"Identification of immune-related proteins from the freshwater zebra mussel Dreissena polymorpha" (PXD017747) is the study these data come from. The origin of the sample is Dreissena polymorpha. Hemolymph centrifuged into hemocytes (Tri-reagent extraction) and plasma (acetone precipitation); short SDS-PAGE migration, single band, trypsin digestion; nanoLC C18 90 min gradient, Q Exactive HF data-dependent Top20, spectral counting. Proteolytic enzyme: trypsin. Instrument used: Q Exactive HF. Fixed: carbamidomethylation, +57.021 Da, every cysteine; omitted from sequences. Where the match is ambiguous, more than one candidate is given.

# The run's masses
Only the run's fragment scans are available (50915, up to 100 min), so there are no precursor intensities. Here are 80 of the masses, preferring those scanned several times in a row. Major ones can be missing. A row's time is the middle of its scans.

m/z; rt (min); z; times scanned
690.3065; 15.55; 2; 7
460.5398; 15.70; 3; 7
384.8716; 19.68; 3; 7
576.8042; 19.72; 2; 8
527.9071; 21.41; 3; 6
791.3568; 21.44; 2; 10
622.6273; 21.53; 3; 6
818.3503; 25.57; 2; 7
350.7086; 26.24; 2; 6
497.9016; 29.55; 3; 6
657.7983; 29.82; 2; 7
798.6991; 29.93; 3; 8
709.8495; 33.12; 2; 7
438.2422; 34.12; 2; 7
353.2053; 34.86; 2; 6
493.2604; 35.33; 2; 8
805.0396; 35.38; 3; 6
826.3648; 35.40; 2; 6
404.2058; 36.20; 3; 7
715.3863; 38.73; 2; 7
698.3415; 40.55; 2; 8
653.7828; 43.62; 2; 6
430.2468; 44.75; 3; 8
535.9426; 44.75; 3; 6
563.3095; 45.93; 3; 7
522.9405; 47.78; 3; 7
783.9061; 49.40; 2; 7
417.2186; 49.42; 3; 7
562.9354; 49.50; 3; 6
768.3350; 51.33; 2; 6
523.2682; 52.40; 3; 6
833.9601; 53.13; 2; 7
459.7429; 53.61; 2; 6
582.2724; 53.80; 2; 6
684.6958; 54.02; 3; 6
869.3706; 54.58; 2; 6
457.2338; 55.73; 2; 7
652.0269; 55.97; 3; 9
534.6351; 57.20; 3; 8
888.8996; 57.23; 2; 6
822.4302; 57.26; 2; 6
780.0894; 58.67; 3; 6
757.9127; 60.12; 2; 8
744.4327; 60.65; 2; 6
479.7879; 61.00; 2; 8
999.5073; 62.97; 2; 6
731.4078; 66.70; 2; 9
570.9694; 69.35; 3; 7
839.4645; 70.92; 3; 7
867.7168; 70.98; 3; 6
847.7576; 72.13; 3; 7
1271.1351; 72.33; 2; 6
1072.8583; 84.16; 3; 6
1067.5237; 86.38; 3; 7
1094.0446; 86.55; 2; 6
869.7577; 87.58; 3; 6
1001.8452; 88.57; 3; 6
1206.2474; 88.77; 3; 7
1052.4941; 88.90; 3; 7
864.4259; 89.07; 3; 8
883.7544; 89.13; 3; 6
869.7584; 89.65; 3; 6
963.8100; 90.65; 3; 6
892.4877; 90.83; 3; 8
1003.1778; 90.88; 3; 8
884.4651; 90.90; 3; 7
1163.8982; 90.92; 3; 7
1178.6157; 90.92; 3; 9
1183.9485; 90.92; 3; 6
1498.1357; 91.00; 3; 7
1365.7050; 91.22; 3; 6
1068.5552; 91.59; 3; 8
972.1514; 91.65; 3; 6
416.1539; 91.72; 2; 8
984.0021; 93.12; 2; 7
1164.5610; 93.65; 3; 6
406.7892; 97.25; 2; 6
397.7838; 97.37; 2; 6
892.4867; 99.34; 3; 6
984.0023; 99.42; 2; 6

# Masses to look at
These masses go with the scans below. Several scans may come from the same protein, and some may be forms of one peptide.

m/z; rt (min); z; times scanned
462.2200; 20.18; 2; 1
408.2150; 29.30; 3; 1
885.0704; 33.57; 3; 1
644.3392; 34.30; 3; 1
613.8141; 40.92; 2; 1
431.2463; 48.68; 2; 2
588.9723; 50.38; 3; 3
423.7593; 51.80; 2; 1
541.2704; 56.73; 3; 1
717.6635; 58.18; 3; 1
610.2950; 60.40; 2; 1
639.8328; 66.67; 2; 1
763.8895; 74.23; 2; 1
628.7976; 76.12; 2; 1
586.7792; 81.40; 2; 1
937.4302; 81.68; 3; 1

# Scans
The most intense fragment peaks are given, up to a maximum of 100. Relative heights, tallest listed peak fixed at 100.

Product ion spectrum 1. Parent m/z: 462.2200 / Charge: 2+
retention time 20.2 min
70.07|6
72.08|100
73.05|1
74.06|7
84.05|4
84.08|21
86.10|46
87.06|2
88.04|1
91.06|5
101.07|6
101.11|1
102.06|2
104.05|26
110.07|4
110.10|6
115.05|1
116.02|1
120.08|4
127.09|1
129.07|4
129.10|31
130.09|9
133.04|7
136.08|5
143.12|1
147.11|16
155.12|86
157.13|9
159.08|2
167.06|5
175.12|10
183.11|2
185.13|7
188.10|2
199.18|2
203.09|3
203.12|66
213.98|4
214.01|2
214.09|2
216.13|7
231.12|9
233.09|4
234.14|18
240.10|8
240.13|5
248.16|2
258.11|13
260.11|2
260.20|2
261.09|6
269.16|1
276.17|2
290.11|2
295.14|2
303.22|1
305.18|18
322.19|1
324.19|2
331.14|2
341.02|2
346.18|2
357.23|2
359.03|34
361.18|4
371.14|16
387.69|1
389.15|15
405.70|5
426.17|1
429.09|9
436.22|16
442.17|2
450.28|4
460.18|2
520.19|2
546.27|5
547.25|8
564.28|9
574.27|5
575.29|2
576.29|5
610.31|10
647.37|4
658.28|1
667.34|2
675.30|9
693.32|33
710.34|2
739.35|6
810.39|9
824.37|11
Ranking:
#1 VMEQMASK (prob. 99%)
Protein: Uncharacterized protein (DPMN_154696, A0A9D4JAM8)
What each peak is: 72.08 (imm(V)), 84.05 (imm(E-H2O)), 84.08 (imm(K-NH3)), 101.07 (imm(Q)), 101.11 (imm(K)), 102.06 (imm(E)), 104.05 (imm(M)), 129.10 (y1-H2O), 130.09 (y1-NH3), 147.11 (y1), 159.08 (int(AS)), 203.09 (int(MA)), 203.12 (a2), 216.13 (y2-H2O), 231.12 (b2), 233.09 (int(ME-CO)), 234.14 (y2), 240.10 (int(EQ-H2O)), 258.11 (int(EQ)), 260.11 (int(QM)), 261.09 (int(ME)), 290.11 (int(MAS)), 305.18 (y3), 331.14 (int(QMA)), 371.14 (int(MEQ-H2O)), 389.15 (int(MEQ)), 436.22 (y4), 520.19 (int(MEQM)), 546.27 (y5-H2O), 547.25 (y5-NH3), 564.28 (y5), 693.32 (y6), 824.37 (y7)

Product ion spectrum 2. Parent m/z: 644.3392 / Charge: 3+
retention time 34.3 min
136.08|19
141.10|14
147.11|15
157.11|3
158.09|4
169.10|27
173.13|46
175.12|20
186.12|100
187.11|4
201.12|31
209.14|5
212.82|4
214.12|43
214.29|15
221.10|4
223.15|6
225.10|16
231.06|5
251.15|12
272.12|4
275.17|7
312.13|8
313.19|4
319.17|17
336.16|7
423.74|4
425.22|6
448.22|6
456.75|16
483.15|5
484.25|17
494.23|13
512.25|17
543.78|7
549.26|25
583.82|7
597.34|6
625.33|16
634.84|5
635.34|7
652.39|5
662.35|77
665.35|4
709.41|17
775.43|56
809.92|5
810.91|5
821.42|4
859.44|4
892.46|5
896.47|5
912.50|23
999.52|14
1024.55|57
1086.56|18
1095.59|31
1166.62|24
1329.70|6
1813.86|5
Ranking:
#1 NVVTSTYAAPNRPVGEAGK (prob. 90%)
Protein: IF rod domain-containing protein (DPMN_148572, A0A9D4FB47)
What each peak is: 136.08 (imm(Y)), 147.11 (y1), 186.12 (a2), 187.11 (y2-NH3), 214.12 (b2), 275.17 (y3), 313.19 (b3), 336.16 (int(TYA)), 583.82 (y12^2), 665.35 (y13^2), 809.92 (y16^2), 859.44 (y17^2), 1024.55 (y10), 1095.59 (y11), 1166.62 (y12), 1329.70 (y13)

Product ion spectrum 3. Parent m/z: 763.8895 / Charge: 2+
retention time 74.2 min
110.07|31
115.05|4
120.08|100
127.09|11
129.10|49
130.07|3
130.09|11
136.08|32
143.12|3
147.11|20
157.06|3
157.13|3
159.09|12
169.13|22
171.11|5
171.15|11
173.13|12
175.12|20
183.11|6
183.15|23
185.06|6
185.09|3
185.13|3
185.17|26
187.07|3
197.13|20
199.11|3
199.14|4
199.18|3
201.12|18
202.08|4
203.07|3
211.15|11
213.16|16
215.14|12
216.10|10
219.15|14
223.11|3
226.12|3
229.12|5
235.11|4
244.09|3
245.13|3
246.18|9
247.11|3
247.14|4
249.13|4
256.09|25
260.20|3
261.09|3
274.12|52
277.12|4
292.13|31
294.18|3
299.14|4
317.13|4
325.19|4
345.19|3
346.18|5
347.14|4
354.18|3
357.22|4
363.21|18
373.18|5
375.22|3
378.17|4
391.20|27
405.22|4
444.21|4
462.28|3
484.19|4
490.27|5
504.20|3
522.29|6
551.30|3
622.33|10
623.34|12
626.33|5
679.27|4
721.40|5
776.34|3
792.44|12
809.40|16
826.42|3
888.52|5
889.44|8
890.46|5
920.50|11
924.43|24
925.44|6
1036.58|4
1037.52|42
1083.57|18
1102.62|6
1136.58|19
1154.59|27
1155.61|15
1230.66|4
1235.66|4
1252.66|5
Ranking:
#1 GSFVVLDGETFEVK (prob. 99%)
Protein: Methanethiol oxidase (DPMN_140321, A0A9D4GA85)
What each peak is: 120.08 (imm(F)), 129.10 (y1-H2O), 130.09 (y1-NH3), 147.11 (y1), 246.18 (y2), 274.12 (b3-H2O), 292.13 (b3), 357.22 (y3-H2O), 363.21 (a4), 373.18 (b4-H2O), 375.22 (y3), 378.17 (int(ETF)), 391.20 (b4), 490.27 (b5), 522.29 (y4), 623.34 (y5), 809.40 (y7), 924.43 (y8), 1037.52 (y9), 1136.58 (y10), 1235.66 (y11)

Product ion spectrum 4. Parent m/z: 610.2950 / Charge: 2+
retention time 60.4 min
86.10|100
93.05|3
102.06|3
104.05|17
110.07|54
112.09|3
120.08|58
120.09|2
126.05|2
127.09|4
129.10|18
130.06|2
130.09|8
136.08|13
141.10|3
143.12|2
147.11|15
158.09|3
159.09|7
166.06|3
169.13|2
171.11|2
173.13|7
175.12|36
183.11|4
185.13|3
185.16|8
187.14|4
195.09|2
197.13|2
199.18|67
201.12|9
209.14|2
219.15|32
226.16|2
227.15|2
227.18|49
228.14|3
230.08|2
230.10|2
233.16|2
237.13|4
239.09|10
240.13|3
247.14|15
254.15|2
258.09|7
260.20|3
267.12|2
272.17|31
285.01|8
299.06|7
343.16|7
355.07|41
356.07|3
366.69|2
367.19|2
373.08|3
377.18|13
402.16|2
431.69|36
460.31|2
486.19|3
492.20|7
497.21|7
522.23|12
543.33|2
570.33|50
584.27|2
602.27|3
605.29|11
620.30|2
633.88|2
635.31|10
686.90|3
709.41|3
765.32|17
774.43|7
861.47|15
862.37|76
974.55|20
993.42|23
Ranking:
#1 LIMPCLDSDR (prob. 99%)
Protein: Methanethiol oxidase (DPMN_140321, A0A9D4GA85)
What each peak is: 86.10 (imm(L/I)), 104.05 (imm(M)), 112.09 (imm(R-NH3)), 158.09 (y1-NH3), 175.12 (y1), 199.18 (a2), 227.18 (b2), 230.10 (int(PC-CO)), 258.09 (int(PC)), 377.18 (y3), 431.69 (y7^2), 492.20 (y4), 497.21 (y8^2), 605.29 (y5), 765.32 (y6), 862.37 (y7), 993.42 (y8)

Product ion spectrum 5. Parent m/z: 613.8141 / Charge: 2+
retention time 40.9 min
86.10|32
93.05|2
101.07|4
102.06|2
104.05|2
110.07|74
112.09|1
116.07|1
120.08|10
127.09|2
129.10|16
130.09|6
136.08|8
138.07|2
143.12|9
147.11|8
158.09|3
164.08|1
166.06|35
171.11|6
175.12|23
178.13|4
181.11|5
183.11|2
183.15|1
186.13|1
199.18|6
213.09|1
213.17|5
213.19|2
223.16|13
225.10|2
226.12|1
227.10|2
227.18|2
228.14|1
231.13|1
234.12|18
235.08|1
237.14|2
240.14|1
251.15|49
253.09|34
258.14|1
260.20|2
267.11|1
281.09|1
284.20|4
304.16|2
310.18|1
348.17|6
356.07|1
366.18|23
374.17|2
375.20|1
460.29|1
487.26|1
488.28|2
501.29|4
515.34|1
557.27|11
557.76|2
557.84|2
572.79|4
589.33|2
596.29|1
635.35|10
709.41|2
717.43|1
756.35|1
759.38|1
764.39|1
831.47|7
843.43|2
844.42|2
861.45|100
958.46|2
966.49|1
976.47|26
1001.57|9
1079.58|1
Ranking:
#1 IHDPEFLAER (prob. 99%)
Protein: Aspartate--tRNA ligase, cytoplasmic (DPMN_074193, A0A9D3YEV3)
What each peak is: 86.10 (imm(L/I)), 102.06 (imm(E)), 110.07 (imm(H)), 112.09 (imm(R-NH3)), 120.08 (imm(F)), 158.09 (y1-NH3), 175.12 (y1), 213.09 (int(DP)), 223.16 (a2), 225.10 (int(HD-CO)), 227.10 (int(PE)), 251.15 (b2), 253.09 (int(HD)), 304.16 (y2), 348.17 (b3-H2O), 366.18 (b3), 374.17 (int(PEF)), 375.20 (y3), 488.28 (y4), 557.27 (y9^2), 635.35 (y5), 764.39 (y6), 843.43 (y7-H2O), 844.42 (y7-NH3), 861.45 (y7), 958.46 (y8-H2O), 976.47 (y8)

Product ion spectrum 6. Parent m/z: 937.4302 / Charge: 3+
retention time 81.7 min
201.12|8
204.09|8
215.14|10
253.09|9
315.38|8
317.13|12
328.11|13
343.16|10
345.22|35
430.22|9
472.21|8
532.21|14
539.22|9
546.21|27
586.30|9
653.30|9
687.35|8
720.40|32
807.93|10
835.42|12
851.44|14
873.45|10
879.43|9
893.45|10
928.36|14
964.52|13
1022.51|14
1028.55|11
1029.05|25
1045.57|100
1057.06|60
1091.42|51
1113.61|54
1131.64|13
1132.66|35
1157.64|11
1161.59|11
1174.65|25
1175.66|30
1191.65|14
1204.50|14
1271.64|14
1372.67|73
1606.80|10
Ranking:
#1 SCDSHINNYIYAPDDPLDFIDAVR (prob. 90%)
Protein: Sema domain-containing protein (DPMN_000298, A0A9D4MFJ9)
What each peak is: 328.11 (int(PDD)), 345.22 (y3), 546.21 (b9^2), 720.40 (y6), 835.42 (y7), 851.44 (y15-H2O^2), 928.36 (b8), 1028.55 (y9-NH3), 1045.57 (y9), 1091.42 (b9), 1204.50 (b10), 1372.67 (y12), 1606.80 (y14)

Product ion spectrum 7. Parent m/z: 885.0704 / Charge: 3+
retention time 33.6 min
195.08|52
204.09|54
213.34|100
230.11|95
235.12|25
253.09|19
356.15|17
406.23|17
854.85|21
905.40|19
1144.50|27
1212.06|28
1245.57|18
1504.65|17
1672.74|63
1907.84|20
Ranking:
#1 TQGAVICPHPAM(+15.99)QTTSCTSTTSTAK isolated at M+1 (prob. 40%)
#2 TQGAVICP(+15.99)HPAMQTTSCTSTTSTAK isolated at M+1 (prob. 10%)
#3 something unlisted (prob. 50%)
Too few site-determining ions to place the modification firmly.
Protein: SUEL-type lectin domain-containing protein (DPMN_069873, A0A9D3Z4D4), if the peptide is right
What each peak is, assuming the first: 230.11 (b2), 406.23 (y4), 1144.50 (y11), 1212.06 (y23^2), 1245.57 (y12)

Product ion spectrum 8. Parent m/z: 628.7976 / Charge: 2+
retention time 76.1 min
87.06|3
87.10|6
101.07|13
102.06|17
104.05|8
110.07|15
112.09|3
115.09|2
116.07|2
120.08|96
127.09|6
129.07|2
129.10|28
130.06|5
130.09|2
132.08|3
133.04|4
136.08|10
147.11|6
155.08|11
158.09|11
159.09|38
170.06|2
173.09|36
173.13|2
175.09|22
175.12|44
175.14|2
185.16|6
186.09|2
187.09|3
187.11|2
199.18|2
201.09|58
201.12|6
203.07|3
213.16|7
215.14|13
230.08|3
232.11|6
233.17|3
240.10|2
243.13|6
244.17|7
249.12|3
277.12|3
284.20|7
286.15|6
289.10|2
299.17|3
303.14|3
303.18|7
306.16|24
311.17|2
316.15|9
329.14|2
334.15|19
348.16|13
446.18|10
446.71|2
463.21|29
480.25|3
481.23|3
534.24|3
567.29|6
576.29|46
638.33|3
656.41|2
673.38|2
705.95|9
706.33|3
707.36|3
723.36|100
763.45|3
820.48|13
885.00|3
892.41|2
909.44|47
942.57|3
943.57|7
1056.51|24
Ranking:
#1 AEFWFICQR (prob. 99%)
Protein: C-type lectin domain-containing protein (DPMN_137876, A0A9D4G6K6)
What each peak is: 101.07 (imm(Q)), 102.06 (imm(E)), 112.09 (imm(R-NH3)), 120.08 (imm(F)), 133.04 (imm(C(cam))), 158.09 (y1-NH3), 159.09 (imm(W)), 173.09 (a2), 175.12 (y1), 201.09 (b2), 249.12 (int(EF-CO)), 277.12 (int(EF)), 286.15 (y2-NH3), 289.10 (int(CQ)), 303.18 (y2), 306.16 (int(FW-CO)), 334.15 (int(FW)), 348.16 (b3), 446.18 (y3-NH3), 446.71 (y6-NH3^2), 463.21 (y3), 534.24 (b4), 576.29 (y4), 706.33 (y5-NH3), 723.36 (y5), 892.41 (y6-NH3), 909.44 (y6), 1056.51 (y7)

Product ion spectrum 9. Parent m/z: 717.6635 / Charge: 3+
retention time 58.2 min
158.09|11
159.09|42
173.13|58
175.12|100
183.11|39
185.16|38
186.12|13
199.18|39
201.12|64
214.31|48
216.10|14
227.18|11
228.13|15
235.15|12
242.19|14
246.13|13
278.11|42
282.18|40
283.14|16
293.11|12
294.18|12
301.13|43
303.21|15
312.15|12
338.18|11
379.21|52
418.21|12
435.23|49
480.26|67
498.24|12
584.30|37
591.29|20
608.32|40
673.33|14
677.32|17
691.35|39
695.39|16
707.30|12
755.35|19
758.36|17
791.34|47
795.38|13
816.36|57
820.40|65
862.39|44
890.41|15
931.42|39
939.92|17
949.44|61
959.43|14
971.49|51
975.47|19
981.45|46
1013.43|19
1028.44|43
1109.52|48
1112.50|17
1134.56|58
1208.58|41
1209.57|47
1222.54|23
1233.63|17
Ranking:
#1 IKQDFDDLYEEM(+15.99)QTGFR (prob. 99%)
Protein: H(+)-transporting two-sector ATPase (DPMN_076051, A0A9D3YIE1)
What each peak is: 158.09 (y1-NH3), 175.12 (y1), 242.19 (b2), 379.21 (y3), 480.26 (y4), 591.29 (y5-NH3), 608.32 (y5), 691.35 (y6-CH4SO), 755.35 (y6), 820.40 (y7-CH4SO), 862.39 (b7), 949.44 (y8-CH4SO), 975.47 (b8), 1013.43 (y8), 1112.50 (y9-CH4SO)

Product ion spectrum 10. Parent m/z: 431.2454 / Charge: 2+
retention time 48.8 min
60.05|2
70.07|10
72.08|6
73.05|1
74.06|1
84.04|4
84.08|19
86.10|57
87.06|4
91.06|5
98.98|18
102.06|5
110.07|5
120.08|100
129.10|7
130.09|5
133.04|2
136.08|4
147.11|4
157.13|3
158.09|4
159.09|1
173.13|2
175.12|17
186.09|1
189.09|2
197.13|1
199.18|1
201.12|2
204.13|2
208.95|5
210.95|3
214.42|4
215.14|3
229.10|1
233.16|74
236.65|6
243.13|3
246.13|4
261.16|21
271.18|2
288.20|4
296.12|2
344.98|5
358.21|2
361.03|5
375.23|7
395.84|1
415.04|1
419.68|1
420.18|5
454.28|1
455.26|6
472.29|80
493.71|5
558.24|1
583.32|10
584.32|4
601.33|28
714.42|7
Ranking:
#1 FLEPSLR (prob. 99%)
Protein: Aspartate--tRNA ligase, cytoplasmic (DPMN_074193, A0A9D3YEV3)
What each peak is: 60.05 (imm(S)), 70.07 (imm(P)), 84.04 (imm(E-H2O)), 86.10 (imm(L/I)), 102.06 (imm(E)), 120.08 (imm(F)), 158.09 (y1-NH3), 173.13 (int(SL-CO)), 175.12 (y1), 201.12 (int(SL)), 215.14 (int(LE-CO)), 233.16 (a2), 236.65 (y4^2), 243.13 (int(LE)), 261.16 (b2), 271.18 (y2-NH3), 288.20 (y2), 358.21 (y3-NH3), 375.23 (y3), 454.28 (y4-H2O), 455.26 (y4-NH3), 472.29 (y4), 583.32 (y5-H2O), 601.33 (y5), 714.42 (y6)

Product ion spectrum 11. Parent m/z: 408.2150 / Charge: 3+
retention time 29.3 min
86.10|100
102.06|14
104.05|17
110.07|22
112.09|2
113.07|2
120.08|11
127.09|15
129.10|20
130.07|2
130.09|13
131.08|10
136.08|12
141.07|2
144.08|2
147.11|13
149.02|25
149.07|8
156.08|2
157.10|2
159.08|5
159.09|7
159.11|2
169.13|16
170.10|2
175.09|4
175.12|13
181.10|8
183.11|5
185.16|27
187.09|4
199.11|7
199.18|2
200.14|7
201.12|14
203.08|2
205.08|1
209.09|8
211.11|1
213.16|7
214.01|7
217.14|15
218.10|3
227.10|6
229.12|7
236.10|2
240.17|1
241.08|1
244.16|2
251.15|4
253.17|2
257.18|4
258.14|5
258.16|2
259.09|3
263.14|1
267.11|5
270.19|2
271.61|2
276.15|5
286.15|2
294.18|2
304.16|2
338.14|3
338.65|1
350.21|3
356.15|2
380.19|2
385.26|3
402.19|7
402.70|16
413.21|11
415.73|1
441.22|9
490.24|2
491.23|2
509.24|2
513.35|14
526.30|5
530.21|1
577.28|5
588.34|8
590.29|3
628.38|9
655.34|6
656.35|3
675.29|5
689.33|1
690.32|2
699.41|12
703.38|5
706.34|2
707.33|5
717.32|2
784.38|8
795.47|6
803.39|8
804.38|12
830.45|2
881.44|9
Ranking:
#1 IVEPEELHEK (prob. 99%)
Protein: Methanethiol oxidase (DPMN_140321, A0A9D4GA85)
What each peak is: 86.10 (imm(L/I)), 102.06 (imm(E)), 110.07 (imm(H)), 129.10 (y1-H2O), 130.07 (y2-NH3^2), 130.09 (y1-NH3), 147.11 (y1), 185.16 (a2), 213.16 (b2), 258.14 (y2-H2O), 276.15 (y2), 356.15 (int(EPE)), 380.19 (int(ELH)), 413.21 (y3), 441.22 (y7^2), 509.24 (int(EELH)), 526.30 (y4), 655.34 (y5), 784.38 (y6), 881.44 (y7)

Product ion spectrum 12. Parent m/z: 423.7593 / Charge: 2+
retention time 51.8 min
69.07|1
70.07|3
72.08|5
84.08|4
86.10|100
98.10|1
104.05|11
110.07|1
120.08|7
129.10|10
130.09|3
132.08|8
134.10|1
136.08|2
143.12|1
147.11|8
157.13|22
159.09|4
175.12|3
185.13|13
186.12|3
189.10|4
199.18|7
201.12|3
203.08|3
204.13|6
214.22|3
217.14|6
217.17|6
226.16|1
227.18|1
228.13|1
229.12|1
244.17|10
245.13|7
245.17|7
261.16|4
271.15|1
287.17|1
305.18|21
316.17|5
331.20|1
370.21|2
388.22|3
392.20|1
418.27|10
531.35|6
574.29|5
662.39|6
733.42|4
Ranking:
#1 LAMLITGK (prob. 99%)
Protein: C-type lectin domain-containing protein (DPMN_137876, A0A9D4G6K6)
What each peak is: 84.08 (imm(K-NH3)), 86.10 (imm(L/I)), 104.05 (imm(M)), 129.10 (y1-H2O), 130.09 (y1-NH3), 147.11 (y1), 157.13 (a2), 185.13 (b2), 186.12 (y2-H2O), 199.18 (int(LI-CO)), 201.12 (y4-NH3^2), 203.08 (int(AM)), 204.13 (y2), 217.14 (int(ML-CO)), 227.18 (int(LI)), 245.13 (int(ML)), 287.17 (y3-H2O), 305.18 (y3), 316.17 (b3), 418.27 (y4), 531.35 (y5), 662.39 (y6)

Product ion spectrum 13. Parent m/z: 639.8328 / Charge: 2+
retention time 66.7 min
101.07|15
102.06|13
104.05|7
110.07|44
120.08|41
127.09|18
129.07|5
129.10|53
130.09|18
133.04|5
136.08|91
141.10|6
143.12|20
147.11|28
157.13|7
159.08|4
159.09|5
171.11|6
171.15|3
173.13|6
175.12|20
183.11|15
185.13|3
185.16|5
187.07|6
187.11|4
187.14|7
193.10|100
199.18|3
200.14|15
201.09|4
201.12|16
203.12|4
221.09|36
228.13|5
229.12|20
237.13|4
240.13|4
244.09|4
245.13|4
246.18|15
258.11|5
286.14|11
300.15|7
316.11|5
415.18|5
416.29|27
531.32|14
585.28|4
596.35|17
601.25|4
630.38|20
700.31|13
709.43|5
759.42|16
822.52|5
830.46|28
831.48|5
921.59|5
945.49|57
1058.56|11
Ranking:
#1 GYIDAEVDGLVK (prob. 99%)
Protein: Endonuclease/exonuclease/phosphatase domain-containing protein (DPMN_114028, A0A9D4KIN0)
What each peak is: 102.06 (imm(E)), 129.10 (y1-H2O), 130.09 (y1-NH3), 136.08 (imm(Y)), 143.12 (int(GL-CO)), 147.11 (y1), 159.08 (int(DA-CO)), 171.11 (int(GL)), 187.07 (int(DA)), 193.10 (a2), 201.09 (int(AE)), 201.12 (int(ID-CO)), 221.09 (b2), 229.12 (int(ID)), 246.18 (y2), 286.14 (int(DGL)), 300.15 (int(IDA)), 316.11 (int(DAE)), 415.18 (int(DAEV)), 416.29 (y4), 531.32 (y5), 630.38 (y6), 759.42 (y7), 830.46 (y8), 945.49 (y9), 1058.56 (y10)

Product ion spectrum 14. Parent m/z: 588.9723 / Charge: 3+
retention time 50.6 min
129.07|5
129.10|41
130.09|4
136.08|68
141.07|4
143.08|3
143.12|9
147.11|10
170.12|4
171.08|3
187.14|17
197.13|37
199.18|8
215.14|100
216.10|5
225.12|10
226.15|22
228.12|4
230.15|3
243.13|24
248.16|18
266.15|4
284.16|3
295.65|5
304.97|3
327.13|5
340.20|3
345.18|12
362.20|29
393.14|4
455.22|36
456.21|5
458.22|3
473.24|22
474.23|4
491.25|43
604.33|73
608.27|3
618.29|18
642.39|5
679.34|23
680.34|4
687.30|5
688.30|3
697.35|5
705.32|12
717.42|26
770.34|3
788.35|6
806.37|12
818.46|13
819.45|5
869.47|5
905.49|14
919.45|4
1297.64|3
Ranking: unknown

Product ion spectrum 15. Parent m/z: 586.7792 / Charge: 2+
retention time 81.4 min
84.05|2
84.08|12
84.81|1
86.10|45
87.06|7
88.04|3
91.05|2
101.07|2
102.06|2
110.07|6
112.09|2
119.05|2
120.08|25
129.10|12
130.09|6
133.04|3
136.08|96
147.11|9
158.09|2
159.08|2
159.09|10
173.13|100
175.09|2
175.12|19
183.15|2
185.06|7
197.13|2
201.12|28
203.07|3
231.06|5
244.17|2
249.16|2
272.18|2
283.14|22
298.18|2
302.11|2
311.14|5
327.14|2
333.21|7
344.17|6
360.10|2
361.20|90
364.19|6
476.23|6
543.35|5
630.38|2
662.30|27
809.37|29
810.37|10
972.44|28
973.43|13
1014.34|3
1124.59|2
Ranking:
#1 SLYFWDWR (prob. 99%)
Protein: Methanethiol oxidase (DPMN_140321, A0A9D4GA85)
What each peak is: 86.10 (imm(L/I)), 88.04 (imm(D)), 112.09 (imm(R-NH3)), 120.08 (imm(F)), 136.08 (imm(Y)), 158.09 (y1-NH3), 159.09 (imm(W)), 173.13 (a2), 175.12 (y1), 201.12 (b2), 283.14 (int(YF-CO)), 302.11 (int(WD)), 311.14 (int(YF)), 344.17 (y2-NH3), 361.20 (y2), 364.19 (b3), 476.23 (y3), 662.30 (y4), 809.37 (y5), 972.44 (y6)

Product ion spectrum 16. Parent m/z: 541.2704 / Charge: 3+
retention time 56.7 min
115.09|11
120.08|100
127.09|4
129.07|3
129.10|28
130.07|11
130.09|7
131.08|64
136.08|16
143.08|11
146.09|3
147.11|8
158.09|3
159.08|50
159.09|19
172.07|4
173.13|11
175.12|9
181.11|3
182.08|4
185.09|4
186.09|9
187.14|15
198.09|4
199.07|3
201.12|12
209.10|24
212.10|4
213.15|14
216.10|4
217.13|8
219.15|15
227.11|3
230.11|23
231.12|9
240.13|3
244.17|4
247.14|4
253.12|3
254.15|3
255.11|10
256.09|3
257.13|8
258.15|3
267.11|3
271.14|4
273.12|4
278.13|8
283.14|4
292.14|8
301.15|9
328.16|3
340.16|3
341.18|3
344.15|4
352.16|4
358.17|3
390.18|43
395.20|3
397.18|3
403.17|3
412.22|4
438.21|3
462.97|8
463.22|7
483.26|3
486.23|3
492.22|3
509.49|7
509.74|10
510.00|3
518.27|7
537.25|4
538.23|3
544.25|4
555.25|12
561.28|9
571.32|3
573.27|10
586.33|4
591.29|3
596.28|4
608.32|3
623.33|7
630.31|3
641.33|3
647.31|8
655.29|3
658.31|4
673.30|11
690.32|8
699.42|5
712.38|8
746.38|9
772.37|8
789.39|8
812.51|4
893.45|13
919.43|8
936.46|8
Ranking: no confident match

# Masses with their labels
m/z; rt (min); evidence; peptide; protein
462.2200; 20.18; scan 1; VMEQMASK; Uncharacterized protein (A0A9D4JAM8)
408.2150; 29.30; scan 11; IVEPEELHEK; Methanethiol oxidase (A0A9D4GA85)
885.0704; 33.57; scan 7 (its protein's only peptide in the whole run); TQGAVICPHPAM(+15.99)QTTSCTSTTSTAK isolated at M+1 (only a guess); SUEL-type lectin domain-containing protein (A0A9D3Z4D4), if the peptide is right (rests on one peptide)
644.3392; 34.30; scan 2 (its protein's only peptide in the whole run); NVVTSTYAAPNRPVGEAGK; IF rod domain-containing protein (A0A9D4FB47) (rests on one peptide)
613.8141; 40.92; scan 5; IHDPEFLAER; Aspartate--tRNA ligase, cytoplasmic (A0A9D3YEV3)
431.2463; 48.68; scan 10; FLEPSLR; Aspartate--tRNA ligase, cytoplasmic (A0A9D3YEV3)
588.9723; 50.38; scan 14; no label; -
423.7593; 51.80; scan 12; LAMLITGK; C-type lectin domain-containing protein (A0A9D4G6K6)
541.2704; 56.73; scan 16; no label; -
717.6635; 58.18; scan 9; IKQDFDDLYEEM(+15.99)QTGFR; H(+)-transporting two-sector ATPase (A0A9D3YIE1)
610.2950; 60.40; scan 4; LIMPCLDSDR; Methanethiol oxidase (A0A9D4GA85)
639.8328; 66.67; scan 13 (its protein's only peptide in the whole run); GYIDAEVDGLVK; Endonuclease/exonuclease/phosphatase domain-containing protein (A0A9D4KIN0) (rests on one peptide)
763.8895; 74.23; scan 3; GSFVVLDGETFEVK; Methanethiol oxidase (A0A9D4GA85)
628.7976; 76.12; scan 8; AEFWFICQR; C-type lectin domain-containing protein (A0A9D4G6K6)
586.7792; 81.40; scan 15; SLYFWDWR; Methanethiol oxidase (A0A9D4GA85)
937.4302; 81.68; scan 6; SCDSHINNYIYAPDDPLDFIDAVR; Sema domain-containing protein (A0A9D4MFJ9)

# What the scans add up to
- Scans 3, 4, 11 and 15: 4 peptides of Methanethiol oxidase (DPMN_140321, A0A9D4GA85). These scans cover residues 93-102, 120-129, 160-173 and 225-232 of its 482 residues.
- Scans 5 and 10: 2 peptides of Aspartate--tRNA ligase, cytoplasmic (DPMN_074193, A0A9D3YEV3). These scans cover residues 364-370 and 457-466 of its 526 residues.
- Scans 8 and 12: 2 peptides of C-type lectin domain-containing protein (DPMN_137876, A0A9D4G6K6). These scans cover residues 78-85 and 146-154 of its 156 residues.